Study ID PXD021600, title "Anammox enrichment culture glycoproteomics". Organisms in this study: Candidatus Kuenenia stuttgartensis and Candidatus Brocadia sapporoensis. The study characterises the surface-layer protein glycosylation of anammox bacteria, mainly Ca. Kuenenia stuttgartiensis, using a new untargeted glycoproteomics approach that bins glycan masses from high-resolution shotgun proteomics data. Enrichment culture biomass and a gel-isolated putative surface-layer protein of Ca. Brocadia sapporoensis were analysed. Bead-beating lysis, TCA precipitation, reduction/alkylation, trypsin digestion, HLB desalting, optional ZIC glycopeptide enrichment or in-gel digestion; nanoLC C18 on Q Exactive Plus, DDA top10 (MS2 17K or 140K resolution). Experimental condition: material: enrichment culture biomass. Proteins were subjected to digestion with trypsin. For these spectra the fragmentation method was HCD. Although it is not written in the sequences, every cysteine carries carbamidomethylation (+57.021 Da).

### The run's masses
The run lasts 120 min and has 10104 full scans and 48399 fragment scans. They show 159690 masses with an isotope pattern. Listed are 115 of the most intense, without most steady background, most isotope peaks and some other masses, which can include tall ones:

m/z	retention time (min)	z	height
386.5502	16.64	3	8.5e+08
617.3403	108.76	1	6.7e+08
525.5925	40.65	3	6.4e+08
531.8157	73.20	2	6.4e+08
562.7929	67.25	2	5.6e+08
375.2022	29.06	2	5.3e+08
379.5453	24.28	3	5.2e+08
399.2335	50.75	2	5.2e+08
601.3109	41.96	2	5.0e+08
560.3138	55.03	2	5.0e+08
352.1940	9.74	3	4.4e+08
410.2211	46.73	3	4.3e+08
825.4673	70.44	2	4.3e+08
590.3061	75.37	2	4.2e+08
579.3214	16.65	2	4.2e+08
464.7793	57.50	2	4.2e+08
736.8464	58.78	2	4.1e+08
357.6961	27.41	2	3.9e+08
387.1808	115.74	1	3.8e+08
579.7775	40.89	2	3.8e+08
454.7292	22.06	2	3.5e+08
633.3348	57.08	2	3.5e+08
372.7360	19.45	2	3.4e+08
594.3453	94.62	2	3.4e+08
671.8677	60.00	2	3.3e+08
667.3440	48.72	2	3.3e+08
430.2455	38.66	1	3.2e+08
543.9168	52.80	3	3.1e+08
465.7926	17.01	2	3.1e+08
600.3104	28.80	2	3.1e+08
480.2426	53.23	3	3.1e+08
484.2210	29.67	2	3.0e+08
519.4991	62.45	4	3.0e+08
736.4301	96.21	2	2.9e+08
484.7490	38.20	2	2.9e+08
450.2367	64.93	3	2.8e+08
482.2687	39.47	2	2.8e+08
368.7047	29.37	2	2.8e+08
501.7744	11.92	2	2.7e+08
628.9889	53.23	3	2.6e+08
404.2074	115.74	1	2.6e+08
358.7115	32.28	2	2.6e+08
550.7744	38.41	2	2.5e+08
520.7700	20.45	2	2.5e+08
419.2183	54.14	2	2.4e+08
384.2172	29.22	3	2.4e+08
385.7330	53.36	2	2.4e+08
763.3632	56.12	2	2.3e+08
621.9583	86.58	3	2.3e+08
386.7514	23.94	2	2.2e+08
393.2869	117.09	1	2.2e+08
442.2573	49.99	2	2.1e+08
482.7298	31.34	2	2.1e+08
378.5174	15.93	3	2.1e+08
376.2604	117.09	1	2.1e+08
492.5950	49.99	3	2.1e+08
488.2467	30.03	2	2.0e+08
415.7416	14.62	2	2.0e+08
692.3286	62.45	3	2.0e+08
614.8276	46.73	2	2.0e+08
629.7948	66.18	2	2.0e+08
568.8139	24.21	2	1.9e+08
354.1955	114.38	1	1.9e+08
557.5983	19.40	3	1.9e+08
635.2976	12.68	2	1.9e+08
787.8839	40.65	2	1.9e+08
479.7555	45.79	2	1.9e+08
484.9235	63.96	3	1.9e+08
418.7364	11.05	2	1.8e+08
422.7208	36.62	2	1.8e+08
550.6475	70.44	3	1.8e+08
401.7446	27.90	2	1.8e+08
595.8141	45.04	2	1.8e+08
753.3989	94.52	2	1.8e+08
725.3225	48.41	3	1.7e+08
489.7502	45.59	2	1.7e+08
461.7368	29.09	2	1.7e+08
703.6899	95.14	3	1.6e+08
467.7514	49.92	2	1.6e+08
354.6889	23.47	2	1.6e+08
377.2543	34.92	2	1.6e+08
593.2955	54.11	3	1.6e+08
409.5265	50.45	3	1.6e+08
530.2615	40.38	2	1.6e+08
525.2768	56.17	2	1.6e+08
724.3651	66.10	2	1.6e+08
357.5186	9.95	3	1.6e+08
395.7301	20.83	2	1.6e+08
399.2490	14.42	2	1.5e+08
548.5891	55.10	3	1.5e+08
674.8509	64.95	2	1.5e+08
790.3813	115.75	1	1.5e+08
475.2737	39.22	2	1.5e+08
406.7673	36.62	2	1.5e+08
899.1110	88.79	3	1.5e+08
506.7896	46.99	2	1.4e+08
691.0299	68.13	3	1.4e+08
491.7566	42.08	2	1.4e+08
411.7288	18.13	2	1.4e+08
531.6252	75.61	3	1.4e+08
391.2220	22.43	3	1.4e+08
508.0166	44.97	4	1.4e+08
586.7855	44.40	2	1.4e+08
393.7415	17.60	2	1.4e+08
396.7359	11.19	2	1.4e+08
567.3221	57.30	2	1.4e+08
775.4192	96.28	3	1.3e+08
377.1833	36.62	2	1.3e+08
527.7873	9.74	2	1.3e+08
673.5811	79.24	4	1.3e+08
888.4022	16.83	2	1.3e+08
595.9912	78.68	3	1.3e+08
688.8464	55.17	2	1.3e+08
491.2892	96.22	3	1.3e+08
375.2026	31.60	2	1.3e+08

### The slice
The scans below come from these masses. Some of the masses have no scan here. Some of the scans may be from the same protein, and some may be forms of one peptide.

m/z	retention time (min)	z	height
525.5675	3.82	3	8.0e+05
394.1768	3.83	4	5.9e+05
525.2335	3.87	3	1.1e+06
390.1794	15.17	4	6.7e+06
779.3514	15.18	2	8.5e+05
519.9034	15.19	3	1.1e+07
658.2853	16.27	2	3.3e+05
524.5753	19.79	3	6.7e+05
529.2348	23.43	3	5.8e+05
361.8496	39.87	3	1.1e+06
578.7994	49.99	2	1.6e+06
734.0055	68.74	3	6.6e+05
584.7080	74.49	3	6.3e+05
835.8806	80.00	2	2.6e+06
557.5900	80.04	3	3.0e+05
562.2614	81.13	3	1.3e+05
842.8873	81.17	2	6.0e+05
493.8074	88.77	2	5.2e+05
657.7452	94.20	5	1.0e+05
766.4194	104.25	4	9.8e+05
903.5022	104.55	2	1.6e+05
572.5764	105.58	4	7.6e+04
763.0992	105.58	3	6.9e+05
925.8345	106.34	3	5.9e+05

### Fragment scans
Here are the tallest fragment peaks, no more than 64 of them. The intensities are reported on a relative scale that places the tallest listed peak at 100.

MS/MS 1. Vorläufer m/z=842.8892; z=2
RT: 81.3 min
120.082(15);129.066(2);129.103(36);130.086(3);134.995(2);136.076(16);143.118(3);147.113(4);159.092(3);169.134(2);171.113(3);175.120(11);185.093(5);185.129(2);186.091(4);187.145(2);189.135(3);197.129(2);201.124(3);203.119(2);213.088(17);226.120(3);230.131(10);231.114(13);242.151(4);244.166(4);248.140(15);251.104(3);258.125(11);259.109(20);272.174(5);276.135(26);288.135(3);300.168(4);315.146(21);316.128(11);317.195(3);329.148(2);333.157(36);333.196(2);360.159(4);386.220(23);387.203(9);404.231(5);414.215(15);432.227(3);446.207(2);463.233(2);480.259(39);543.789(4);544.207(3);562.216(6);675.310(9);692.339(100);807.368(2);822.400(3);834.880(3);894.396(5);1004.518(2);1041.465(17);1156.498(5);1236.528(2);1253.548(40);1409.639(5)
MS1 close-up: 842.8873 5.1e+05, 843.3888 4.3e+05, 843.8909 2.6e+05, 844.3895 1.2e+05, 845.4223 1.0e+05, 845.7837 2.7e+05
Fragment matches: 189.135 -> y1 +R[Methyl] | 317.195 -> y2 +Q | 480.259 -> y3 +Y | 692.339 -> y5 +PD | 807.368 -> y6 +D | 894.396 -> y7 +S | 1041.465 -> y8 +F | 1156.498 -> y9 +D | 1253.548 -> y10 +P | 1409.639 -> y12 +GV | 276.135 -> b2 +QF | 333.157 -> b3 +G | 432.227 -> b4 +V | 300.168 -> y2-NH3 | 463.233 -> y3-NH3 | 675.310 -> y5-NH3 | 1236.528 -> y10-NH3 | 258.125 -> b2-H2O | 259.109 -> b2-NH3 | 315.146 -> b3-H2O | 316.128 -> b3-NH3 | 414.215 -> b4-H2O | 248.140 -> a2 | 404.231 -> a4 | 169.134 -> internal-VP-CO | 185.093 -> internal-PD-CO | 197.129 -> internal-VP | 213.088 -> internal-PD | 360.159 -> internal-PDF | 562.216 -> internal-PDFSD | 120.082 -> Imm-F | 136.076 -> Imm-Y
Proposed peptides: {"QFGVPDFSDPDYQR[Methyl]": "85%"}
From: C-type heme protein (KsCSTR_19180, Q1Q2G7, Kuenenia stuttgartiensis)

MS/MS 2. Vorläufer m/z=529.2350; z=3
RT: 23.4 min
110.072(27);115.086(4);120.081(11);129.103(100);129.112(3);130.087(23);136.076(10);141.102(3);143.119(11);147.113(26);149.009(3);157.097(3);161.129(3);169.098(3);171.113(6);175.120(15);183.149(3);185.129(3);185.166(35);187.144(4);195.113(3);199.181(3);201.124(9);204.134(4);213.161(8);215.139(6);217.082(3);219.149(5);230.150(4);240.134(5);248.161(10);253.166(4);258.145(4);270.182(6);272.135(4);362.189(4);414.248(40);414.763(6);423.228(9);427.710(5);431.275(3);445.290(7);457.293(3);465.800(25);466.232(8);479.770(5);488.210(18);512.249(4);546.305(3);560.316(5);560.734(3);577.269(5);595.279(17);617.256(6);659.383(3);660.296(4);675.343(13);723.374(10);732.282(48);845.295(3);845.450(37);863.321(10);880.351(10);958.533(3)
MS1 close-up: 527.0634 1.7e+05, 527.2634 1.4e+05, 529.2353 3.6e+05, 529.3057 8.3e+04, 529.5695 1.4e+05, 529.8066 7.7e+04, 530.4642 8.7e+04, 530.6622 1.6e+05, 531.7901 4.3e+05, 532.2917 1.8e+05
Fragment matches: 147.113 -> y1 +K | 248.161 -> y2 +T | 466.232 -> y4 +SM | 595.279 -> y5 +E | 723.374 -> y6 +K | 362.189 -> y6(2+) | 427.710 -> y7(2+) +M | 272.135 -> b2 +[Formyl]-SR | 488.210 -> b4 +TD | 617.256 -> b5 +E | 732.282 -> b6 +D | 863.321 -> b7 +M | 560.734 -> b9(2+) +KE | 129.103 -> y1-H2O | 130.087 -> y1-NH3 | 230.150 -> y2-H2O | 577.269 -> y5-H2O
Proposed peptides: {"[Formyl]-SRTDEDMKESMTK": "70%", "S[Formyl]RTDEDMKESMTK": "20%"}
The site of the modification is ambiguous.
From: C-type heme protein (KsCSTR_19180, Q1Q2G7, Kuenenia stuttgartiensis)

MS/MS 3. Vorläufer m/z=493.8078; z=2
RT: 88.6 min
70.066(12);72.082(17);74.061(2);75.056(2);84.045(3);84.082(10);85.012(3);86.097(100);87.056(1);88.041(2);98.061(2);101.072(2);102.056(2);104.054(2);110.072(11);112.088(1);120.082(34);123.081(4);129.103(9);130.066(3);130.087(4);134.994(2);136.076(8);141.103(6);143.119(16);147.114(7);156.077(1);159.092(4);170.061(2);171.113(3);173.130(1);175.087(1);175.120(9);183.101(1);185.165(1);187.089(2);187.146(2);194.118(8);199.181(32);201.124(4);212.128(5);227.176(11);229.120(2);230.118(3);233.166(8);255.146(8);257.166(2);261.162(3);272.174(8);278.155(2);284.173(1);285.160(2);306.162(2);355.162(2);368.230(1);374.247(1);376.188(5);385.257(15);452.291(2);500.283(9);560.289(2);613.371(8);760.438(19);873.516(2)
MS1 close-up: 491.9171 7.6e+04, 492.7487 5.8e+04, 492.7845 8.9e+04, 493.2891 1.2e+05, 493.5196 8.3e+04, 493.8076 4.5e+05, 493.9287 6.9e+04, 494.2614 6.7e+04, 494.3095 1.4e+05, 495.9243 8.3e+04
Fragment matches: 175.120 -> y1 +R | 272.174 -> y2 +P | 385.257 -> y3 +L | 500.283 -> y4 +D | 613.371 -> y5 +L | 760.438 -> y6 +F | 873.516 -> y7 +L | 227.176 -> b2 +LL | 374.247 -> b3 +F | 255.146 -> y2-NH3 | 368.230 -> y3-NH3 | 199.181 -> a2 | 201.124 -> internal-LD-CO | 229.120 -> internal-LD | 233.166 -> internal-LF-CO | 261.162 -> internal-LF | 376.188 -> internal-FLD | 70.066 -> Imm-P | 86.097 -> Imm-L/I | 88.041 -> Imm-D | 112.088 -> Imm-R-NH3 | 120.082 -> Imm-F
Proposed peptides: {"LLFLDLPR": "99%"}
From: Glycine cleavage system H protein (gcvH, Q1Q7G8, Kuenenia stuttgartiensis)

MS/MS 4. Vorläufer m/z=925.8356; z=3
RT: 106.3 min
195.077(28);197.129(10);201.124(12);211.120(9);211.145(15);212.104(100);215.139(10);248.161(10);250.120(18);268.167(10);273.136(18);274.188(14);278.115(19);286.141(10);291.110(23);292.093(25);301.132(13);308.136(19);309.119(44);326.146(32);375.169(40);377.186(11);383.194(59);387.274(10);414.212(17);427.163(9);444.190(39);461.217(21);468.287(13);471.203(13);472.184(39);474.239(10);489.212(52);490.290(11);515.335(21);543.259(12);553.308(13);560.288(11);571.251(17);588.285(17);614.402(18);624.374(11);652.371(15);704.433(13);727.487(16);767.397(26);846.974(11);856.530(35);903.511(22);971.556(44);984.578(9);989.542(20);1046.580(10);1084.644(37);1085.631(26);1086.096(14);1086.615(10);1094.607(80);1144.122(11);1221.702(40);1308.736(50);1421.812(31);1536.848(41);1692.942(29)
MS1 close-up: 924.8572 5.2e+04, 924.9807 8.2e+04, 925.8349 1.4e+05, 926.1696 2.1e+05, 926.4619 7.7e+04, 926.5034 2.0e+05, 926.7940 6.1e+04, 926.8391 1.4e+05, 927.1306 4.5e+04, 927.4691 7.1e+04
Fragment matches: 274.188 -> y2 +VR | 387.274 -> y3 +I | 515.335 -> y4 +Q | 614.402 -> y5 +V | 727.487 -> y6 +L | 856.530 -> y7 +E | 971.556 -> y8 +D | 1084.644 -> y9 +L | 1221.702 -> y10 +H | 1308.736 -> y11 +S | 1421.812 -> y12 +L | 1536.848 -> y13 +D | 1692.942 -> y15 +GV | 846.974 -> y15(2+) | 903.511 -> y16(2+) +L | 989.542 -> y18(2+) +GD | 1094.607 -> y20(2+) +PL | 212.104 -> b2 +NP | 326.146 -> b3 +N | 489.212 -> b4 +Y | 588.285 -> b5 +V | 1086.096 -> y20-NH3(2+) | 195.077 -> b2-NH3 | 308.136 -> b3-H2O | 309.119 -> b3-NH3 | 471.203 -> b4-H2O | 472.184 -> b4-NH3 | 571.251 -> b5-NH3 | 461.217 -> a4 | 560.288 -> a5 | 197.129 -> internal-VP | 201.124 -> internal-LS | 211.145 -> internal-PL | 250.120 -> internal-NY-CO | 268.167 -> internal-PLG | 278.115 -> internal-NY | 286.141 -> internal-LGD | 375.169 -> internal-PNY | 377.186 -> internal-NYV | 383.194 -> internal-PLGD | 474.239 -> internal-PNYV
Proposed peptides: {"NPNYVPLGDLGVDLSHLDELVQIVR": "99%"}
From: C-type heme protein (KsCSTR_19180, Q1Q2G7, Kuenenia stuttgartiensis)

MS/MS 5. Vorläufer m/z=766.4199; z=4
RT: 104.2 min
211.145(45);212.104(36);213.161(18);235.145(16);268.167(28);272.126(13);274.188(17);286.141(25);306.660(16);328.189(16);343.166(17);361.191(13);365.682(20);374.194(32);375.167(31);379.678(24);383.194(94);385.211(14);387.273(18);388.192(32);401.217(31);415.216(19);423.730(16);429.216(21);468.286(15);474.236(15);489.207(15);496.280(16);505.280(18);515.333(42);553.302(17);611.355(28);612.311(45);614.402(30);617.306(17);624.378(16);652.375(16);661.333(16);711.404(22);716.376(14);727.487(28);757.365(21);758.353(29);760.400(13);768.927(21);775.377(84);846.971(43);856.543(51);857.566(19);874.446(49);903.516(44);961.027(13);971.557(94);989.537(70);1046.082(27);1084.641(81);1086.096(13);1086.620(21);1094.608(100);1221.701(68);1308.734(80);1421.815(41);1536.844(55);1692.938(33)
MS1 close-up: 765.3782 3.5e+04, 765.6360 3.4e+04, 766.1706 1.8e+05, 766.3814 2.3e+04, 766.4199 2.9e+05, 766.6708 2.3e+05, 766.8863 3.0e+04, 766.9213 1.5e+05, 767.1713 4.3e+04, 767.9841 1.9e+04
Fragment matches: 274.188 -> y2 +VR | 387.273 -> y3 +I | 515.333 -> y4 +Q | 614.402 -> y5 +V | 727.487 -> y6 +L | 971.557 -> y8 +DE | 1084.641 -> y9 +L | 1221.701 -> y10 +H | 611.355 -> y10(2+) | 1308.734 -> y11 +S | 1421.815 -> y12 +L | 1536.844 -> y13 +D | 768.927 -> y13(2+) | 1692.938 -> y15 +GV | 846.971 -> y15(2+) | 903.516 -> y16(2+) +L | 961.027 -> y17(2+) +D | 989.537 -> y18(2+) +G | 1046.082 -> y19(2+) +L | 1094.608 -> y20(2+) +P | 401.217 -> b4 | 612.311 -> b6 +PN | 306.660 -> b6(2+) | 775.377 -> b7 +Y | 388.192 -> b7(2+) | 874.446 -> b8 +V | 1086.096 -> y20-NH3(2+) | 757.365 -> b7-H2O | 758.353 -> b7-NH3 | 379.678 -> b7-NH3(2+) | 429.216 -> b8-NH3(2+) | 211.145 -> internal-PL | 212.104 -> internal-NP | 213.161 -> internal-LV | 268.167 -> internal-PLG | 272.126 -> internal-GVD | 286.141 -> internal-LGD | 328.189 -> internal-VDL | 343.166 -> internal-GDLG | 375.167 -> internal-PNY | 383.194 -> internal-PLGD | 385.211 -> internal-DLGV | 474.236 -> internal-PNYV | 496.280 -> internal-PLGDL | 553.302 -> internal-PLGDLG
Proposed peptides: {"GTKNPNYVPLGDLGVDLSHLDELVQIVR via the M+1 peak": "99%"}
From: C-type heme protein (KsCSTR_19180, Q1Q2G7, Kuenenia stuttgartiensis)

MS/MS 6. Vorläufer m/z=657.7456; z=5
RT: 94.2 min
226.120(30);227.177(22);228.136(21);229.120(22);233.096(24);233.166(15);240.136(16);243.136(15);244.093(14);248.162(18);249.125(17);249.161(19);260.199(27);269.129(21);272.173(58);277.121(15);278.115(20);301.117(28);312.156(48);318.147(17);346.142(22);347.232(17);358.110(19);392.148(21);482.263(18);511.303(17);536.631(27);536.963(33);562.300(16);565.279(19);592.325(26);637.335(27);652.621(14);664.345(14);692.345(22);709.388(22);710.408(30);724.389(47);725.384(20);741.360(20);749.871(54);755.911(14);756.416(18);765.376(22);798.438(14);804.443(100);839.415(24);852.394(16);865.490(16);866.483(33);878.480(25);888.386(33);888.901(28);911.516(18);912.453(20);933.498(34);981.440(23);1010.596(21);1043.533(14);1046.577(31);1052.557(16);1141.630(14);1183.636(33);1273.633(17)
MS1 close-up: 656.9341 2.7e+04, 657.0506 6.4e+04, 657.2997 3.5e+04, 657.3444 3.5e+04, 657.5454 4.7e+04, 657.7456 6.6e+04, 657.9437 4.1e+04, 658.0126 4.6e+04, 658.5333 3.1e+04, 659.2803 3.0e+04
Fragment matches: 260.199 -> y2 +LK | 511.303 -> y4 +HN | 1043.533 -> y8 | 1273.633 -> y10 +TE | 749.871 -> y12(2+) +PQ | 227.177 -> b2 +LI | 911.516 -> b8 | 1010.596 -> b9 +V | 1141.630 -> b10 +M | 878.480 -> y7-H2O | 692.345 -> y11-H2O(2+) | 741.360 -> y12-NH3(2+)
Proposed peptides: {"LIDNKLDVVMVGGADMIPQTEFTHFHNLK via the M+2 peak": "80%"}
From: 3-oxoacyl-(Acyl-carrier-protein) synthase, KASII (fabF_4, A0A2C9CK76, Kuenenia stuttgartiensis), if the peptide is right

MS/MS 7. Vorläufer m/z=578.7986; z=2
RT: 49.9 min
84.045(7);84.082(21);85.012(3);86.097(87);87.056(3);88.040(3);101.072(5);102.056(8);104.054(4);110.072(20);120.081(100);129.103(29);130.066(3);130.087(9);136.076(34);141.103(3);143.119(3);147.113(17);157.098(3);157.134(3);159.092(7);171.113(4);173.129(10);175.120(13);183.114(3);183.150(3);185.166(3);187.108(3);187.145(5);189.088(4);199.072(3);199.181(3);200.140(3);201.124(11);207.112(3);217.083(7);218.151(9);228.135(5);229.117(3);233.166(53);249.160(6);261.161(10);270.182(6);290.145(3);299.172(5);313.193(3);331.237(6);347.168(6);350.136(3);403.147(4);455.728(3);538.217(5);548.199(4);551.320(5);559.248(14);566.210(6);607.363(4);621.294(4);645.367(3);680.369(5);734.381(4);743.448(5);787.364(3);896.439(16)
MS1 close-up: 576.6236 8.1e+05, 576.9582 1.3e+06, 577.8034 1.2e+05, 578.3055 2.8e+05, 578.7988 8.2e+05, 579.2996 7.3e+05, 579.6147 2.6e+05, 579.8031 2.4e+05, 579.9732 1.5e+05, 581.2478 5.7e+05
Fragment matches: 147.113 -> y1 +K | 218.151 -> y2 +A | 331.237 -> y3 +I | 551.320 -> y5 +GY | 680.369 -> y6 +E | 896.439 -> y8 +SE | 261.161 -> b2 +FL | 129.103 -> y1-H2O | 130.087 -> y1-NH3 | 200.140 -> y2-H2O | 201.124 -> y2-NH3 | 233.166 -> a2 | 189.088 -> internal-SE-CO | 199.072 -> internal-SE-H2O | 217.083 -> internal-SE | 350.136 -> internal-EGY | 403.147 -> internal-SEEG | 84.045 -> Imm-E-H2O | 84.082 -> Imm-K-NH3 | 86.097 -> Imm-L/I | 102.056 -> Imm-E | 120.081 -> Imm-F | 136.076 -> Imm-Y
Proposed peptides: {"FLSEEGYIAK": "99%"}
From: Putative two component response regulator (KsCSTR_17130, Q1Q227, Kuenenia stuttgartiensis)

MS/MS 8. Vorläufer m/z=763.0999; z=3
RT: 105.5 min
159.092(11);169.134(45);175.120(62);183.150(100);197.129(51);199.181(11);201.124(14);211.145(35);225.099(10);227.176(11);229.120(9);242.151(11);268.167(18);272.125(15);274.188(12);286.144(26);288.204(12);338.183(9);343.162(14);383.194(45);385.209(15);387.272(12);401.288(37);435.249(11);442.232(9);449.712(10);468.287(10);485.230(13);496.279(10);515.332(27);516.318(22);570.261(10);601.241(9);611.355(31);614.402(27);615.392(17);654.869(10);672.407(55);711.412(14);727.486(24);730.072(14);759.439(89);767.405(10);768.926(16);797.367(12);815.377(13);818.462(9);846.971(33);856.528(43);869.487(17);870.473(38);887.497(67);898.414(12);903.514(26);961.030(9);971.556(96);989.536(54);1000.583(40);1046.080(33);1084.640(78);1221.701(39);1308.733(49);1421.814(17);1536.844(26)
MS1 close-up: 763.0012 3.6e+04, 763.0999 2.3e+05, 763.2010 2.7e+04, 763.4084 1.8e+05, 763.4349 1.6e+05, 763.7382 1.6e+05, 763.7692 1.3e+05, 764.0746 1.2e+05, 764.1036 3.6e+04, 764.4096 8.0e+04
Against scan 4, this peptide measures about 488.21 Da lighter. Shared peaks include scan 4's y9, y10, y11, y12, y13, y15(2+), y16(2+) and y18(2+).
Fragment matches: 175.120 -> y1 +R | 274.188 -> y2 +V | 387.272 -> y3 +I | 515.332 -> y4 +Q | 614.402 -> y5 +V | 727.486 -> y6 +L | 856.528 -> y7 +E | 971.556 -> y8 +D | 1084.640 -> y9 +L | 1221.701 -> y10 +H | 611.355 -> y10(2+) | 1308.733 -> y11 +S | 654.869 -> y11(2+) | 1421.814 -> y12 +L | 711.412 -> y12(2+) | 1536.844 -> y13 +D | 768.926 -> y13(2+) | 818.462 -> y14(2+) +V | 846.971 -> y15(2+) +G | 903.514 -> y16(2+) +L | 961.030 -> y17(2+) +D | 989.536 -> y18(2+) +G | 1046.080 -> y19(2+) +L | 730.072 -> y20(3+) +P | 197.129 -> b2 +VP | 169.134 -> a2 | 183.150 -> internal-PL-CO | 201.124 -> internal-LS | 211.145 -> internal-PL | 225.099 -> internal-SH | 229.120 -> internal-DL | 242.151 -> internal-QI | 268.167 -> internal-PLG | 272.125 -> internal-GVD | 286.144 -> internal-LGD | 338.183 -> internal-LSH | 343.162 -> internal-GDLG | 383.194 -> internal-PLGD | 385.209 -> internal-DLGV | 496.279 -> internal-PLGDL
Proposed peptides: {"VPLGDLGVDLSHLDELVQIVR": "99%"}
From: C-type heme protein (KsCSTR_19180, Q1Q2G7, Kuenenia stuttgartiensis)

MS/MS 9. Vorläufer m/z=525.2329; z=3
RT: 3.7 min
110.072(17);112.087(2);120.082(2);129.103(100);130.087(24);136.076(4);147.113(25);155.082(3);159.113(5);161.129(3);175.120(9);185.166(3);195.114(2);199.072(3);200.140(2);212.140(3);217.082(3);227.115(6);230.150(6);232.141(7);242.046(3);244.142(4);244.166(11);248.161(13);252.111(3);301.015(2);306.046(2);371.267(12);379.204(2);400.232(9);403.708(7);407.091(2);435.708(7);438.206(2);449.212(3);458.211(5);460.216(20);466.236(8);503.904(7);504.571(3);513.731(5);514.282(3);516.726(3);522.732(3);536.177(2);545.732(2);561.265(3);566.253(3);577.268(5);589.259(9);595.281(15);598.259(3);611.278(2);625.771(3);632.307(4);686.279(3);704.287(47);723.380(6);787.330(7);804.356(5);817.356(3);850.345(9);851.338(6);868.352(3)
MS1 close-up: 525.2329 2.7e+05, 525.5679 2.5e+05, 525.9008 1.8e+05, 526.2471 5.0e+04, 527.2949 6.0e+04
Fragment matches: 147.113 -> y1 +K | 248.161 -> y2 +T | 379.204 -> y3 +M | 466.236 -> y4 +S | 595.281 -> y5 +E | 723.380 -> y6 +K | 435.708 -> y7(2+) +M[Oxidation] | 244.142 -> b2 +SR | 460.216 -> b4 +TD | 589.259 -> b5 +E | 704.287 -> b6 +D | 851.338 -> b7 +M[Oxidation] | 598.259 -> b10(2+) +KES | 129.103 -> y1-H2O | 130.087 -> y1-NH3 | 230.150 -> y2-H2O | 449.212 -> y4-NH3 | 577.268 -> y5-H2O | 403.708 -> y7-CH4SO(2+) | 227.115 -> b2-NH3 | 686.279 -> b6-H2O | 787.330 -> b7-CH4SO | 545.732 -> b9-H2O(2+) | 561.265 -> a5 | 503.904 -> parent-CH4SO(3+) | 199.072 -> internal-TD-H2O | 217.082 -> internal-TD | 112.087 -> Imm-R-NH3
Proposed peptides: {"SRTDEDM[Oxidation]KESMTK": "99%"}
From: C-type heme protein (KsCSTR_19180, Q1Q2G7, Kuenenia stuttgartiensis)

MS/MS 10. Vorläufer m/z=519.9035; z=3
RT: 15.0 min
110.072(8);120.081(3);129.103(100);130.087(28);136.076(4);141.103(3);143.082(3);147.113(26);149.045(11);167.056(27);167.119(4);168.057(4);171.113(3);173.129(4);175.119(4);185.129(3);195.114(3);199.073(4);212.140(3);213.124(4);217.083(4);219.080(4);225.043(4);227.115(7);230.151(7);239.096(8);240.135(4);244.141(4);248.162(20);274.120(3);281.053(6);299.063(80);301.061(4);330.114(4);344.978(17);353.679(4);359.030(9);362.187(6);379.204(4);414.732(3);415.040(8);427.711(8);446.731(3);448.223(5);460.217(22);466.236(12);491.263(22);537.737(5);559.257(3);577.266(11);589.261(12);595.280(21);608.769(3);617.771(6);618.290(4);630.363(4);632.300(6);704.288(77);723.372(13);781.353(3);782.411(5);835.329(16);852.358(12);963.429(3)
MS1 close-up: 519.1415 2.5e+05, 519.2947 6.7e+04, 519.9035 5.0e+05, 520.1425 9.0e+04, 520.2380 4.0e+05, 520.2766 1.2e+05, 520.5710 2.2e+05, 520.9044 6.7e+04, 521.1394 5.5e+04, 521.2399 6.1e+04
Against scan 9, this peptide measures about 15.99 Da lighter. The peaks in common include scan 9's b5, b6, y1, y2, y3, y4, y5 and y6. Moved by the same mass, divided by the ion's charge: that scan's y7(2+) to 427.711.
Fragment matches: 147.113 -> y1 +K | 248.162 -> y2 +T | 379.204 -> y3 +M | 466.236 -> y4 +S | 595.280 -> y5 +E | 723.372 -> y6 +K | 362.187 -> y6(2+) | 427.711 -> y7(2+) +M | 244.141 -> b2 +SR | 460.217 -> b4 +TD | 589.261 -> b5 +E | 704.288 -> b6 +D | 835.329 -> b7 +M | 963.429 -> b8 +K | 129.103 -> y1-H2O | 130.087 -> y1-NH3 | 230.151 -> y2-H2O | 448.223 -> y4-H2O | 577.266 -> y5-H2O | 353.679 -> y6-NH3(2+) | 227.115 -> b2-NH3 | 537.737 -> b9-H2O(2+) | 199.073 -> internal-TD-H2O | 217.083 -> internal-TD | 219.080 -> internal-SM
Proposed peptides: {"SRTDEDMKESMTK": "99%"}
From: C-type heme protein (KsCSTR_19180, Q1Q2G7, Kuenenia stuttgartiensis)

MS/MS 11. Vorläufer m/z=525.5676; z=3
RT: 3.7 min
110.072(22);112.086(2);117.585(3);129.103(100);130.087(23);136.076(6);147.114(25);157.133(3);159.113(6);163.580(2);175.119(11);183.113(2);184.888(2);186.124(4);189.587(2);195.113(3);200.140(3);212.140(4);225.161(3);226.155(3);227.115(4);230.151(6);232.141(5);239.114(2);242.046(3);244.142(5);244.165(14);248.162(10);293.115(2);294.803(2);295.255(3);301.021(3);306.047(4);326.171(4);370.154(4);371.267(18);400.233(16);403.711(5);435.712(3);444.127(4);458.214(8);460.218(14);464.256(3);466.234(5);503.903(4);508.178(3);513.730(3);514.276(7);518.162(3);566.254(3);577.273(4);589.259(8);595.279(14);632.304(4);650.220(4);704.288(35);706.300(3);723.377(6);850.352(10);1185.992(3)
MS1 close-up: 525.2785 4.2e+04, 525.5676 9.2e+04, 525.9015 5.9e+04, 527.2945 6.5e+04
Fragment matches: 147.114 -> y1 +K | 248.162 -> y2 +T | 466.234 -> y4 +SM | 595.279 -> y5 +E | 723.377 -> y6 +K | 435.712 -> y7(2+) +M[Oxidation] | 244.142 -> b2 +SR | 460.218 -> b4 +TD | 589.259 -> b5 +E | 704.288 -> b6 +D | 129.103 -> y1-H2O | 130.087 -> y1-NH3 | 230.151 -> y2-H2O | 577.273 -> y5-H2O | 403.711 -> y7-CH4SO(2+) | 227.115 -> b2-NH3 | 503.903 -> parent-CH4SO(3+) | 112.086 -> Imm-R-NH3
Proposed peptides: {"SRTDEDM[Oxidation]KESMTK via the M+1 peak": "99%"}
From: C-type heme protein (KsCSTR_19180, Q1Q2G7, Kuenenia stuttgartiensis)

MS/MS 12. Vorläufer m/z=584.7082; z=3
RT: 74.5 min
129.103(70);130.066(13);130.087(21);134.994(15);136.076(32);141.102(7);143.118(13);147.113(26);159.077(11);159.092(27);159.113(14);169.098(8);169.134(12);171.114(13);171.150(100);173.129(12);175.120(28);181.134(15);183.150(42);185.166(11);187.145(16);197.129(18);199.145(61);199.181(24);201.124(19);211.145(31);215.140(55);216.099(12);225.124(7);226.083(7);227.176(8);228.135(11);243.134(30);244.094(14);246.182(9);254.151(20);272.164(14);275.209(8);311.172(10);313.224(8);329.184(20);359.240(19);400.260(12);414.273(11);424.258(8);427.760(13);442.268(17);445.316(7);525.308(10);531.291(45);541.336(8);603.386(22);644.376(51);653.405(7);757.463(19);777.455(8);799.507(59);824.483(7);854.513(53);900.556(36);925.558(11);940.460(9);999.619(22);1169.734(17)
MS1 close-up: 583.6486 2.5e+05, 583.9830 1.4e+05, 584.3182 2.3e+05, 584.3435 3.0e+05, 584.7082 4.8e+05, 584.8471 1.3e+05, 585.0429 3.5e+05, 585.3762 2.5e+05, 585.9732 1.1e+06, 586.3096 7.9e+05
Fragment matches: 147.113 -> y1 +K | 275.209 -> y2 +K | 445.316 -> y4 +GL | 603.386 -> y6 +GT | 799.507 -> y8 +PV | 400.260 -> y8(2+) | 900.556 -> y9 +T | 999.619 -> y10 +V | 1169.734 -> y12 +GL | 199.145 -> b2 +VV | 129.103 -> y1-H2O | 130.087 -> y1-NH3 | 442.268 -> y9-NH3(2+) | 181.134 -> b2-H2O | 171.150 -> a2 | 216.099 -> internal-GTG | 228.135 -> internal-GLG | 254.151 -> internal-PVG | 272.164 -> internal-ITG | 329.184 -> internal-TGLG | 525.308 -> internal-PVGTGL
Proposed peptides: {"VVITGLGLVTPVGTGLKK": "99%"}
From: 3-oxoacyl-(Acyl-carrier-protein) synthase, KASII (fabF_4, A0A2C9CK76, Kuenenia stuttgartiensis)

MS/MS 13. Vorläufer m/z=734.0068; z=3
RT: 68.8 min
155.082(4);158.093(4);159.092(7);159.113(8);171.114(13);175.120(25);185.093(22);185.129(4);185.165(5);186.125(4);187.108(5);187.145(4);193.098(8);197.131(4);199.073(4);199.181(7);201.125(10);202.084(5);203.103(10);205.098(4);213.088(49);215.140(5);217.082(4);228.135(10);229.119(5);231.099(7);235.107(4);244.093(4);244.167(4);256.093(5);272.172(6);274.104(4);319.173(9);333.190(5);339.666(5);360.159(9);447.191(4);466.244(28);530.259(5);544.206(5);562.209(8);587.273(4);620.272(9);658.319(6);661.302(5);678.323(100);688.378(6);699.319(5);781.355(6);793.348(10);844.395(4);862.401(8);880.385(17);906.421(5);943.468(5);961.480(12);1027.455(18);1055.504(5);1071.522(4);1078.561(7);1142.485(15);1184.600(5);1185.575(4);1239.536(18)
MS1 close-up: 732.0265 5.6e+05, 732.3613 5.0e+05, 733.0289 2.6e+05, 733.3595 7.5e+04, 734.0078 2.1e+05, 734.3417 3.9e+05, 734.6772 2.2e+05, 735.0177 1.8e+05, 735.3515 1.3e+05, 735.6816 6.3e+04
Fragment matches: 175.120 -> y1 +R | 466.244 -> y3 +YQ | 678.323 -> y5 +PD | 339.666 -> y5(2+) | 793.348 -> y6 +D | 880.385 -> y7 +S | 1027.455 -> y8 +F | 1142.485 -> y9 +D | 1239.536 -> y10 +P | 620.272 -> y10(2+) | 274.104 -> b3 +GSE | 530.259 -> b6 +AGK | 658.319 -> b7 +Q | 961.480 -> b10 +FGV | 158.093 -> y1-NH3 | 661.302 -> y5-NH3 | 256.093 -> b3-H2O | 844.395 -> b9-H2O | 943.468 -> b10-H2O | 185.093 -> internal-PD-CO | 186.125 -> internal-GK | 197.131 -> internal-VP | 199.073 -> internal-SE-H2O | 205.098 -> internal-FG | 213.088 -> internal-PD | 217.082 -> internal-SE | 235.107 -> internal-FS | 360.159 -> internal-PDF | 447.191 -> internal-PDFS
Proposed peptides: {"GSEAGKQFGVPDFSDPDYQR": "99%"}
From: C-type heme protein (KsCSTR_19180, Q1Q2G7, Kuenenia stuttgartiensis)

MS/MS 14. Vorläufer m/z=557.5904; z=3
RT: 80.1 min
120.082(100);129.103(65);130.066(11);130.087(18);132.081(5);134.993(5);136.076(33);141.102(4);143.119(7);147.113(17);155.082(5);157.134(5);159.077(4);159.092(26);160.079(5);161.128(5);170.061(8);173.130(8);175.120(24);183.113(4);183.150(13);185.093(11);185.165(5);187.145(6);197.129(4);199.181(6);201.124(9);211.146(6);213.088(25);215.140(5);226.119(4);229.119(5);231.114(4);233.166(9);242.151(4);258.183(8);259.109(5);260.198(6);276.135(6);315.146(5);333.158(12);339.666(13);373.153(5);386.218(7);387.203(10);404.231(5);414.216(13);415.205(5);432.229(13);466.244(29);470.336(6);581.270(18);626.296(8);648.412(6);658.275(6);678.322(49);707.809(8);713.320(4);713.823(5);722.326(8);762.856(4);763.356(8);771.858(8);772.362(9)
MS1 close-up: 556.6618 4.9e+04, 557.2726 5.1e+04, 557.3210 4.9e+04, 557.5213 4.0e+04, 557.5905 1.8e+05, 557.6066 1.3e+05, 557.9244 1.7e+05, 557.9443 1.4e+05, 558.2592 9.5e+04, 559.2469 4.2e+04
Against scan 1, this peptide measures about 14.01 Da lighter. Recurring here: that scan's b2, b3 and b4. Shifted by that mass: that scan's y1 to 175.120, y3 to 466.244, y5 to 678.322.
Fragment matches: 175.120 -> y1 +R | 466.244 -> y3 +YQ | 581.270 -> y4 +D | 678.322 -> y5 +P | 339.666 -> y5(2+) | 771.858 -> y13(2+) | 276.135 -> b2 +QF | 333.158 -> b3 +G | 432.229 -> b4 +V | 259.109 -> b2-NH3 | 315.146 -> b3-H2O | 414.216 -> b4-H2O | 415.205 -> b4-NH3 | 626.296 -> b6-H2O | 404.231 -> a4 | 185.093 -> internal-PD-CO | 197.129 -> internal-VP | 213.088 -> internal-PD | 120.082 -> Imm-F | 136.076 -> Imm-Y | 772.362 -> y13(2+) isotope
Proposed peptides: {"QFGVPDFSDPDYQR": "99%"}
From: C-type heme protein (KsCSTR_19180, Q1Q2G7, Kuenenia stuttgartiensis)

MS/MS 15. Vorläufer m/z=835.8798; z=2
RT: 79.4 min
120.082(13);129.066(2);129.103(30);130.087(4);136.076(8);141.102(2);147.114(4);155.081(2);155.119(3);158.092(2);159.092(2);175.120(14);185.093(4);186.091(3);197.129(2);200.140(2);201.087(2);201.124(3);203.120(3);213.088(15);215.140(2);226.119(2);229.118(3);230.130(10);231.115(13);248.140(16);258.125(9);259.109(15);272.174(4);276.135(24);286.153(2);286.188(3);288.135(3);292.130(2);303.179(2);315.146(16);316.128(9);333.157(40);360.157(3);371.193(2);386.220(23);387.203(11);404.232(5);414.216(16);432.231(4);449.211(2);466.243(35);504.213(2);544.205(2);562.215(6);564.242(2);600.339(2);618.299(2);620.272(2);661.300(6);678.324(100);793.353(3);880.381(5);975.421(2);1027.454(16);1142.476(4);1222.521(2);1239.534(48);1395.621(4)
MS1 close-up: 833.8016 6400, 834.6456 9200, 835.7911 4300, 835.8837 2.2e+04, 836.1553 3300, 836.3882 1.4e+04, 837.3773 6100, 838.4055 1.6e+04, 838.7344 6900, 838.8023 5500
Same neutral mass as scan 14, at another charge. Shared peaks include that scan's b2, b3, y1, y3 and y5.
Fragment matches: 175.120 -> y1 +R | 303.179 -> y2 +Q | 466.243 -> y3 +Y | 678.324 -> y5 +PD | 793.353 -> y6 +D | 880.381 -> y7 +S | 1027.454 -> y8 +F | 1142.476 -> y9 +D | 1239.534 -> y10 +P | 620.272 -> y10(2+) | 1395.621 -> y12 +GV | 276.135 -> b2 +QF | 333.157 -> b3 +G | 158.092 -> y1-NH3 | 286.153 -> y2-NH3 | 564.242 -> y4-NH3 | 661.300 -> y5-NH3 | 258.125 -> b2-H2O | 259.109 -> b2-NH3 | 315.146 -> b3-H2O | 316.128 -> b3-NH3 | 414.216 -> b4-H2O | 975.421 -> b9-H2O | 248.140 -> a2 | 185.093 -> internal-PD-CO | 197.129 -> internal-VP | 213.088 -> internal-PD | 292.130 -> internal-YQ | 360.157 -> internal-PDF | 504.213 -> internal-PDYQ | 562.215 -> internal-PDFSD | 120.082 -> Imm-F | 136.076 -> Imm-Y
Proposed peptides: {"QFGVPDFSDPDYQR": "99%"}
From: C-type heme protein (KsCSTR_19180, Q1Q2G7, Kuenenia stuttgartiensis)

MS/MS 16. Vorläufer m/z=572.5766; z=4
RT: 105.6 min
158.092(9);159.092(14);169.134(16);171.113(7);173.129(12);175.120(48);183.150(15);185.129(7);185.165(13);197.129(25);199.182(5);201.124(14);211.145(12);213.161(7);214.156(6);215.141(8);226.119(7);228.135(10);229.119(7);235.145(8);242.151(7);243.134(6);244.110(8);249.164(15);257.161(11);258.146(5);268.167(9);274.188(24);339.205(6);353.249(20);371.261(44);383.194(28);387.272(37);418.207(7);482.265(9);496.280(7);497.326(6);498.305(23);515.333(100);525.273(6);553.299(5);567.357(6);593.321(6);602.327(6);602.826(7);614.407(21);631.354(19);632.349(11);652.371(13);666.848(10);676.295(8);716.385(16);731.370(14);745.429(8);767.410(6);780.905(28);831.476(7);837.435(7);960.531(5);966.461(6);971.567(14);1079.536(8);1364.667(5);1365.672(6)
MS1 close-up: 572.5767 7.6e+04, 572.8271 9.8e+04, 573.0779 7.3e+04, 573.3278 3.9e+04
Same neutral mass as scan 8, in a different charge state and at about the same time. Recurring here: that scan's b2, y1, y2, y3, y4, y5 and y8.
Fragment matches: 175.120 -> y1 +R | 274.188 -> y2 +V | 387.272 -> y3 +I | 515.333 -> y4 +Q | 614.407 -> y5 +V | 971.567 -> y8 +DEL | 197.129 -> b2 +VP | 482.265 -> b5 +LGD | 652.371 -> b7 +LG | 602.327 -> b12(2+) | 716.385 -> b14(2+) +LD | 780.905 -> b15(2+) +E | 837.435 -> b16(2+) +L | 158.092 -> y1-NH3 | 257.161 -> y2-NH3 | 497.326 -> y4-H2O | 498.305 -> y4-NH3 | 593.321 -> b12-H2O(2+) | 169.134 -> a2 | 171.113 -> internal-LG | 173.129 -> internal-LS-CO | 183.150 -> internal-PL-CO | 185.165 -> internal-LV-CO | 201.124 -> internal-LS | 211.145 -> internal-PL | 213.161 -> internal-LV | 214.156 -> internal-QI-CO | 215.141 -> internal-EL-CO | 228.135 -> internal-VQ | 229.119 -> internal-DL | 242.151 -> internal-QI | 243.134 -> internal-EL | 268.167 -> internal-PLG | 383.194 -> internal-PLGD | 496.280 -> internal-PLGDL | 553.299 -> internal-PLGDLG | 602.826 -> b12(2+) isotope
Proposed peptides: {"VPLGDLGVDLSHLDELVQIVR": "99%"}
From: C-type heme protein (KsCSTR_19180, Q1Q2G7, Kuenenia stuttgartiensis)

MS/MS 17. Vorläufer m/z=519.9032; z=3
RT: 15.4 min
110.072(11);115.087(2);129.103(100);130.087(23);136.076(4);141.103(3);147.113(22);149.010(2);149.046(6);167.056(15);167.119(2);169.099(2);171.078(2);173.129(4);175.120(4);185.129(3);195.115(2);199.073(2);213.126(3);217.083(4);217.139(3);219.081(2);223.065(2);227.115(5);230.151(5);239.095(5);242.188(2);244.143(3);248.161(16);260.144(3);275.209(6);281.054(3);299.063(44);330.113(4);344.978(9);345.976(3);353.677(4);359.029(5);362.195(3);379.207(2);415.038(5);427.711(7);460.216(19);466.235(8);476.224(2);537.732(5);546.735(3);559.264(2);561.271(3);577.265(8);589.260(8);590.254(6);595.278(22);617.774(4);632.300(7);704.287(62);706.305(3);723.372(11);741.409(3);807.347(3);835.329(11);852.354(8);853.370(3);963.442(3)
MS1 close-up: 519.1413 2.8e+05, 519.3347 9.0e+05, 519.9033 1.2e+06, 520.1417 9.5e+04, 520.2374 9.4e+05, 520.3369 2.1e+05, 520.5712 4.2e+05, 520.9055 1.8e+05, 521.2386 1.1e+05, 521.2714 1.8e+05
The same precursor as scan 10 and at about the same time. Shared peaks include scan 10's y1, y2, y3, y4, y5, y6, y6(2+) and y7(2+).
Fragment matches: 147.113 -> y1 +K | 248.161 -> y2 +T | 379.207 -> y3 +M | 466.235 -> y4 +S | 595.278 -> y5 +E | 723.372 -> y6 +K | 362.195 -> y6(2+) | 427.711 -> y7(2+) +M | 244.143 -> b2 +SR | 460.216 -> b4 +TD | 589.260 -> b5 +E | 704.287 -> b6 +D | 835.329 -> b7 +M | 546.735 -> b9(2+) +KE | 590.254 -> b10(2+) +S | 129.103 -> y1-H2O | 130.087 -> y1-NH3 | 230.151 -> y2-H2O | 577.265 -> y5-H2O | 353.677 -> y6-NH3(2+) | 476.224 -> y8-H2O(2+) | 227.115 -> b2-NH3 | 537.732 -> b9-H2O(2+) | 199.073 -> internal-TD-H2O | 217.083 -> internal-TD | 219.081 -> internal-SM | 260.144 -> internal-MK
Proposed peptides: {"SRTDEDMKESMTK": "99%"}
From: C-type heme protein (KsCSTR_19180, Q1Q2G7, Kuenenia stuttgartiensis)

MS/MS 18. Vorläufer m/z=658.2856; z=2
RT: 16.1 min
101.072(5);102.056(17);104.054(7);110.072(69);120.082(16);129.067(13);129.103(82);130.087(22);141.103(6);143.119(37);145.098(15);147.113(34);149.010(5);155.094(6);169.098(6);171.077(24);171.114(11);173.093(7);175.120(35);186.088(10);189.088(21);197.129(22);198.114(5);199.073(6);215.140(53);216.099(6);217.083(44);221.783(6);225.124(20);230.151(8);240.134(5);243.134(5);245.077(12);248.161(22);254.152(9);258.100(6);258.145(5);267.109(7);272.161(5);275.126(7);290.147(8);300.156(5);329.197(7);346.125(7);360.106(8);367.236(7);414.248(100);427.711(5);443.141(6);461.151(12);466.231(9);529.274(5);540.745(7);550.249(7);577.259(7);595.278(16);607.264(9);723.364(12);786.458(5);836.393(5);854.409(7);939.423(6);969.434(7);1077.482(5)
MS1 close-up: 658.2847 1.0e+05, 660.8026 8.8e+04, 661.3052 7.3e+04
Fragment matches: 147.113 -> y1 +K | 248.161 -> y2 +T | 466.231 -> y4 +SM | 595.278 -> y5 +E | 723.364 -> y6 +K | 854.409 -> y7 +M | 427.711 -> y7(2+) | 969.434 -> y8 +D | 607.264 -> y10(2+) +DE | 217.083 -> b2 +TD | 346.125 -> b3 +E | 461.151 -> b4 +D | 129.103 -> y1-H2O | 130.087 -> y1-NH3 | 230.151 -> y2-H2O | 577.259 -> y5-H2O | 836.393 -> y7-H2O | 540.745 -> y9-H2O(2+) | 199.073 -> b2-H2O | 443.141 -> b4-H2O | 189.088 -> a2 | 360.106 -> internal-DED | 102.056 -> Imm-E | 104.054 -> Imm-M
Proposed peptides: {"TDEDMKESMTK via the M+1 peak": "99%"}
From: C-type heme protein (KsCSTR_19180, Q1Q2G7, Kuenenia stuttgartiensis)

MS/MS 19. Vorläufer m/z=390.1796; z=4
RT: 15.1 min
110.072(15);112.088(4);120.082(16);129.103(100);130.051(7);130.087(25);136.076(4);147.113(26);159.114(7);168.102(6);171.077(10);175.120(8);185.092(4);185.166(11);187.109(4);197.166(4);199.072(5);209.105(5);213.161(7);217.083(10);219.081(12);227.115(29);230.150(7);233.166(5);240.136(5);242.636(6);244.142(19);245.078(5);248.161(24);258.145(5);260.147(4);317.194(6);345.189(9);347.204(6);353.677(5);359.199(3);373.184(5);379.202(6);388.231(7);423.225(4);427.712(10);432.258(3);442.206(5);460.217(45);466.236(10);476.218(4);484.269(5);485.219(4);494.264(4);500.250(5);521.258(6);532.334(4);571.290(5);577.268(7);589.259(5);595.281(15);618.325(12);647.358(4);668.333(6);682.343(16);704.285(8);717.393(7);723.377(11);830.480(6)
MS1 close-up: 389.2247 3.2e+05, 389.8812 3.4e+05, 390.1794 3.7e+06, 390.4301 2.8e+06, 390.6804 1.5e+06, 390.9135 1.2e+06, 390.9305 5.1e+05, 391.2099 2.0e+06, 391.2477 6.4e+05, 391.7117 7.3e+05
Same neutral mass as scan 10, at another charge and at about the same time. Shared peaks include that scan's b6, y1, y2, y3, y4, y5, y6 and y7(2+).
Fragment matches: 147.113 -> y1 +K | 248.161 -> y2 +T | 379.202 -> y3 +M | 466.236 -> y4 +S | 595.281 -> y5 +E | 723.377 -> y6 +K | 427.712 -> y7(2+) +M | 485.219 -> y8(2+) +D | 244.142 -> b2 +SR | 345.189 -> b3 +T | 460.217 -> b4 +D | 589.259 -> b5 +E | 704.285 -> b6 +D | 129.103 -> y1-H2O | 130.087 -> y1-NH3 | 230.150 -> y2-H2O | 577.268 -> y5-H2O | 353.677 -> y6-NH3(2+) | 476.218 -> y8-H2O(2+) | 227.115 -> b2-NH3 | 442.206 -> b4-H2O | 317.194 -> a3 | 199.072 -> internal-TD-H2O | 217.083 -> internal-TD | 219.081 -> internal-SM | 240.136 -> internal-KE-H2O | 245.078 -> internal-DE | 258.145 -> internal-KE | 373.184 -> internal-RTD | 112.088 -> Imm-R-NH3
Proposed peptides: {"SRTDEDMKESMTK": "99%"}
From: C-type heme protein (KsCSTR_19180, Q1Q2G7, Kuenenia stuttgartiensis)

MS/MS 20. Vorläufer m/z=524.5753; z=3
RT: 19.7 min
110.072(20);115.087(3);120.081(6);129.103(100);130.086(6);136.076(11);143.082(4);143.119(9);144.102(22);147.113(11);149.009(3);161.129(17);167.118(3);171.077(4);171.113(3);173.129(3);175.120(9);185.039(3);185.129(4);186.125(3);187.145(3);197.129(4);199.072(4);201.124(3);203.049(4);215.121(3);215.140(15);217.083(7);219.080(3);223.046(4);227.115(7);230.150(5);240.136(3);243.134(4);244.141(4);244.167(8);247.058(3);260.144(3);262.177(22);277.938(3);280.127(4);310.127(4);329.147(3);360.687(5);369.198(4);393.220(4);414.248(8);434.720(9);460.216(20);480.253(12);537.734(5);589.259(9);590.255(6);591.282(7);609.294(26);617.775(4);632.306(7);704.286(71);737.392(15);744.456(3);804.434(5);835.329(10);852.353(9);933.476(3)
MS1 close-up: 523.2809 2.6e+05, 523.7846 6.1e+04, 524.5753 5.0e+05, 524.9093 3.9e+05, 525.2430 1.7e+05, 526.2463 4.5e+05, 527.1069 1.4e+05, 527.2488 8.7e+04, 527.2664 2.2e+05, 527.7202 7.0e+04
Fragment matches: nothing assigned
Proposed peptides: no confident match

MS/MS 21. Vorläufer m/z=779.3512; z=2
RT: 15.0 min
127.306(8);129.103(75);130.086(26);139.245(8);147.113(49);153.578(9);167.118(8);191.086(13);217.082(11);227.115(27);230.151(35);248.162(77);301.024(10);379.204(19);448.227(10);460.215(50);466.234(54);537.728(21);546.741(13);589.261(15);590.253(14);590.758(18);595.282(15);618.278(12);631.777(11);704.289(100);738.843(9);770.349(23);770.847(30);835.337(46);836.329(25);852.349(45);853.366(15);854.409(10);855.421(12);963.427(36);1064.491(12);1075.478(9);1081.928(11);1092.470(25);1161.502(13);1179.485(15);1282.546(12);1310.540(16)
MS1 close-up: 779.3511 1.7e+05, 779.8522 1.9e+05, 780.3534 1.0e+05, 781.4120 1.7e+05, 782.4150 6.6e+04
Same neutral mass as scan 17, at another charge and at about the same time. The peaks in common include scan 17's b7, b9(2+), b10(2+), y1, y2, y3, y4 and y5.
Fragment matches: 147.113 -> y1 +K | 248.162 -> y2 +T | 379.204 -> y3 +M | 466.234 -> y4 +S | 595.282 -> y5 +E | 854.409 -> y7 +MK | 460.215 -> b4 | 589.261 -> b5 +E | 704.289 -> b6 +D | 835.337 -> b7 +M | 963.427 -> b8 +K | 1092.470 -> b9 +E | 546.741 -> b9(2+) | 1179.485 -> b10 +S | 590.253 -> b10(2+) | 1310.540 -> b11 +M | 129.103 -> y1-H2O | 130.086 -> y1-NH3 | 230.151 -> y2-H2O | 448.227 -> y4-H2O | 227.115 -> b2-NH3 | 537.728 -> b9-H2O(2+) | 1161.502 -> b10-H2O | 1282.546 -> a11 | 770.349 -> parent-H2O(2+) | 770.847 -> parent-NH3(2+) | 217.082 -> internal-TD | 590.758 -> b10(2+) isotope
Proposed peptides: {"SRTDEDMKESMTK": "99%"}
From: C-type heme protein (KsCSTR_19180, Q1Q2G7, Kuenenia stuttgartiensis)

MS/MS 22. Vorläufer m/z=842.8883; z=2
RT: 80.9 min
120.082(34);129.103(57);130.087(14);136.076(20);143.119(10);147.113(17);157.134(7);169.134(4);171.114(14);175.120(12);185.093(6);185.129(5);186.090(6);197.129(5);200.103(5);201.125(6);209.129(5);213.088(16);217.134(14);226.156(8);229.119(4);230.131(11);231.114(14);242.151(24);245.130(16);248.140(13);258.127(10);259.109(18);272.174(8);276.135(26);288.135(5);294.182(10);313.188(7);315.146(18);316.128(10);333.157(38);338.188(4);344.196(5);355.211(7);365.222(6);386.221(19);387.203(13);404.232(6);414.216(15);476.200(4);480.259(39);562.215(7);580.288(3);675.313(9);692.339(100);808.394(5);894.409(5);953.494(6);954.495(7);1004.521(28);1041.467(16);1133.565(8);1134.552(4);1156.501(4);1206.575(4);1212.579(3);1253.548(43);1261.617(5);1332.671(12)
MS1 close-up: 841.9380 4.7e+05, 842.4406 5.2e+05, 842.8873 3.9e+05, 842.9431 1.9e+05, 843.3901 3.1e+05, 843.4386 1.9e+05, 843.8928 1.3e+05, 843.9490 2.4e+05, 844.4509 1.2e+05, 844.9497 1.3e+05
Fragment matches: 480.259 -> y3 +YQR[Methyl] | 692.339 -> y5 +PD | 1041.467 -> y8 +FSD | 1156.501 -> y9 +D | 1253.548 -> y10 +P | 276.135 -> b2 +QF | 333.157 -> b3 +G | 675.313 -> y5-NH3 | 258.127 -> b2-H2O | 259.109 -> b2-NH3 | 315.146 -> b3-H2O | 316.128 -> b3-NH3 | 414.216 -> b4-H2O | 248.140 -> a2 | 169.134 -> internal-VP-CO | 185.093 -> internal-PD-CO | 197.129 -> internal-VP | 213.088 -> internal-PD | 562.215 -> internal-PDFSD | 120.082 -> Imm-F | 136.076 -> Imm-Y
Proposed peptides: {"QFGVPDFSDPDYQR[Methyl]": "20%", "QFGVPDFSDPD[Methyl]YQR": "15%"}
The site of the modification is ambiguous.
From: C-type heme protein (KsCSTR_19180, Q1Q2G7, Kuenenia stuttgartiensis), if the peptide is right

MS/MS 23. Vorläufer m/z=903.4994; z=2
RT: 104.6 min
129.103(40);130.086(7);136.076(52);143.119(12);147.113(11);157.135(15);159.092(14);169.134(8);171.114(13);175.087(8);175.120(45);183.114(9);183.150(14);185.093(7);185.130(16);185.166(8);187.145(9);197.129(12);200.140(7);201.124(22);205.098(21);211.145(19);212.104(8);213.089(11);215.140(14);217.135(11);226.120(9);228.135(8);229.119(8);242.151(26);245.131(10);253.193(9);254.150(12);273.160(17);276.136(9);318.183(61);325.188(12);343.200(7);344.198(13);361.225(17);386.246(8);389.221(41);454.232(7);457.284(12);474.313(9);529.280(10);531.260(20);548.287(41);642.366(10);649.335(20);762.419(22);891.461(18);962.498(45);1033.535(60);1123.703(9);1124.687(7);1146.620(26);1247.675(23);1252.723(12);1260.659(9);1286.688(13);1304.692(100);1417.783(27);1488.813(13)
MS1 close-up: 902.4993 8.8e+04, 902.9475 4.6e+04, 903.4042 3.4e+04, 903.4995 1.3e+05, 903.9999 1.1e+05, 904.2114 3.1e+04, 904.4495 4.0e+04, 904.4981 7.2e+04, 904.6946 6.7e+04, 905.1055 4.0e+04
Fragment matches: 175.120 -> y1 +R | 548.287 -> y4 +PFE | 649.335 -> y5 +T | 762.419 -> y6 +L | 891.461 -> y7 +E | 962.498 -> y8 +A | 1033.535 -> y9 +A | 1146.620 -> y10 +L | 1247.675 -> y11 +T | 1304.692 -> y12 +G | 1417.783 -> y13 +I | 1488.813 -> y14 +A | 205.098 -> b2 +FG | 318.183 -> b3 +I | 389.221 -> b4 +A | 531.260 -> y4-NH3 | 1286.688 -> y12-H2O | 642.366 -> b7-H2O | 361.225 -> a4 | 143.119 -> internal-GI-CO | 157.135 -> internal-IA-CO | 171.114 -> internal-GI | 185.130 -> internal-IA | 187.145 -> internal-TL-CO | 197.129 -> internal-TL-H2O | 215.140 -> internal-TL | 217.135 -> internal-PF-CO | 242.151 -> internal-GIA | 245.131 -> internal-PF | 343.200 -> internal-AIGT
Proposed peptides: {"FGIAIGTLAAELTPFER": "99%"}
From: 3-oxoacyl-(Acyl-carrier-protein) synthase, KASII (fabF_4, A0A2C9CK76, Kuenenia stuttgartiensis)

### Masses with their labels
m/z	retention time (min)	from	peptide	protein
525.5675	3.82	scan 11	SRTDEDM[Oxidation]KESMTK via the M+1 peak	C-type heme protein (Q1Q2G7)
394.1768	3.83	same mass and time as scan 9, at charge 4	SRTDEDM[Oxidation]KESMTK	C-type heme protein (Q1Q2G7)
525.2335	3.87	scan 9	SRTDEDM[Oxidation]KESMTK	C-type heme protein (Q1Q2G7)
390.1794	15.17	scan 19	SRTDEDMKESMTK	C-type heme protein (Q1Q2G7)
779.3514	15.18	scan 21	SRTDEDMKESMTK	C-type heme protein (Q1Q2G7)
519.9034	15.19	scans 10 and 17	SRTDEDMKESMTK	C-type heme protein (Q1Q2G7)
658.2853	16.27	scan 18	TDEDMKESMTK via the M+1 peak	C-type heme protein (Q1Q2G7)
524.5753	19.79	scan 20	unlabelled	-
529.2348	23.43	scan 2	[Formyl]-SRTDEDMKESMTK (site uncertain)	C-type heme protein (Q1Q2G7)
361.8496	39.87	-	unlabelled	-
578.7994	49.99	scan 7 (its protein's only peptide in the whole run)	FLSEEGYIAK	Putative two component response regulator (Q1Q227) (rests on one peptide)
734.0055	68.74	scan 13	GSEAGKQFGVPDFSDPDYQR	C-type heme protein (Q1Q2G7)
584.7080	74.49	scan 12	VVITGLGLVTPVGTGLKK	3-oxoacyl-(Acyl-carrier-protein) synthase, KASII (A0A2C9CK76)
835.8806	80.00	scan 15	QFGVPDFSDPDYQR	C-type heme protein (Q1Q2G7)
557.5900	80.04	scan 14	QFGVPDFSDPDYQR	C-type heme protein (Q1Q2G7)
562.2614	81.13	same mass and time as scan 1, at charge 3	QFGVPDFSDPDYQR[Methyl]	C-type heme protein (Q1Q2G7)
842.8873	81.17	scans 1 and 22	QFGVPDFSDPDYQR[Methyl]	C-type heme protein (Q1Q2G7)
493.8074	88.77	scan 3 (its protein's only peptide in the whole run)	LLFLDLPR	gcvH (rests on one peptide)
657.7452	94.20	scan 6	LIDNKLDVVMVGGADMIPQTEFTHFHNLK via the M+2 peak (uncertain)	3-oxoacyl-(Acyl-carrier-protein) synthase, KASII (A0A2C9CK76), if the peptide is right
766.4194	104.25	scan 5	GTKNPNYVPLGDLGVDLSHLDELVQIVR via the M+1 peak	C-type heme protein (Q1Q2G7)
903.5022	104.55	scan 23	FGIAIGTLAAELTPFER	3-oxoacyl-(Acyl-carrier-protein) synthase, KASII (A0A2C9CK76)
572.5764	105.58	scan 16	VPLGDLGVDLSHLDELVQIVR	C-type heme protein (Q1Q2G7)
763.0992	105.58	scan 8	VPLGDLGVDLSHLDELVQIVR	C-type heme protein (Q1Q2G7)
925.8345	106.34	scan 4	NPNYVPLGDLGVDLSHLDELVQIVR	C-type heme protein (Q1Q2G7)

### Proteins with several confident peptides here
- Scans 1, 2, 4, 5, 8, 9, 10, 11, 13, 14, 15, 16, 17, 18, 19 and 21: 7 peptides of C-type heme protein (KsCSTR_19180, Q1Q2G7, Kuenenia stuttgartiensis). These scans cover residues 90-150 of its 154 residues. Scan 22 may belong here too.
- Scans 12 and 23: 2 peptides of 3-oxoacyl-(Acyl-carrier-protein) synthase, KASII (fabF_4, A0A2C9CK76, Kuenenia stuttgartiensis). These scans cover residues 4-21 and 98-114 of its 403 residues. Scan 6 may belong here too.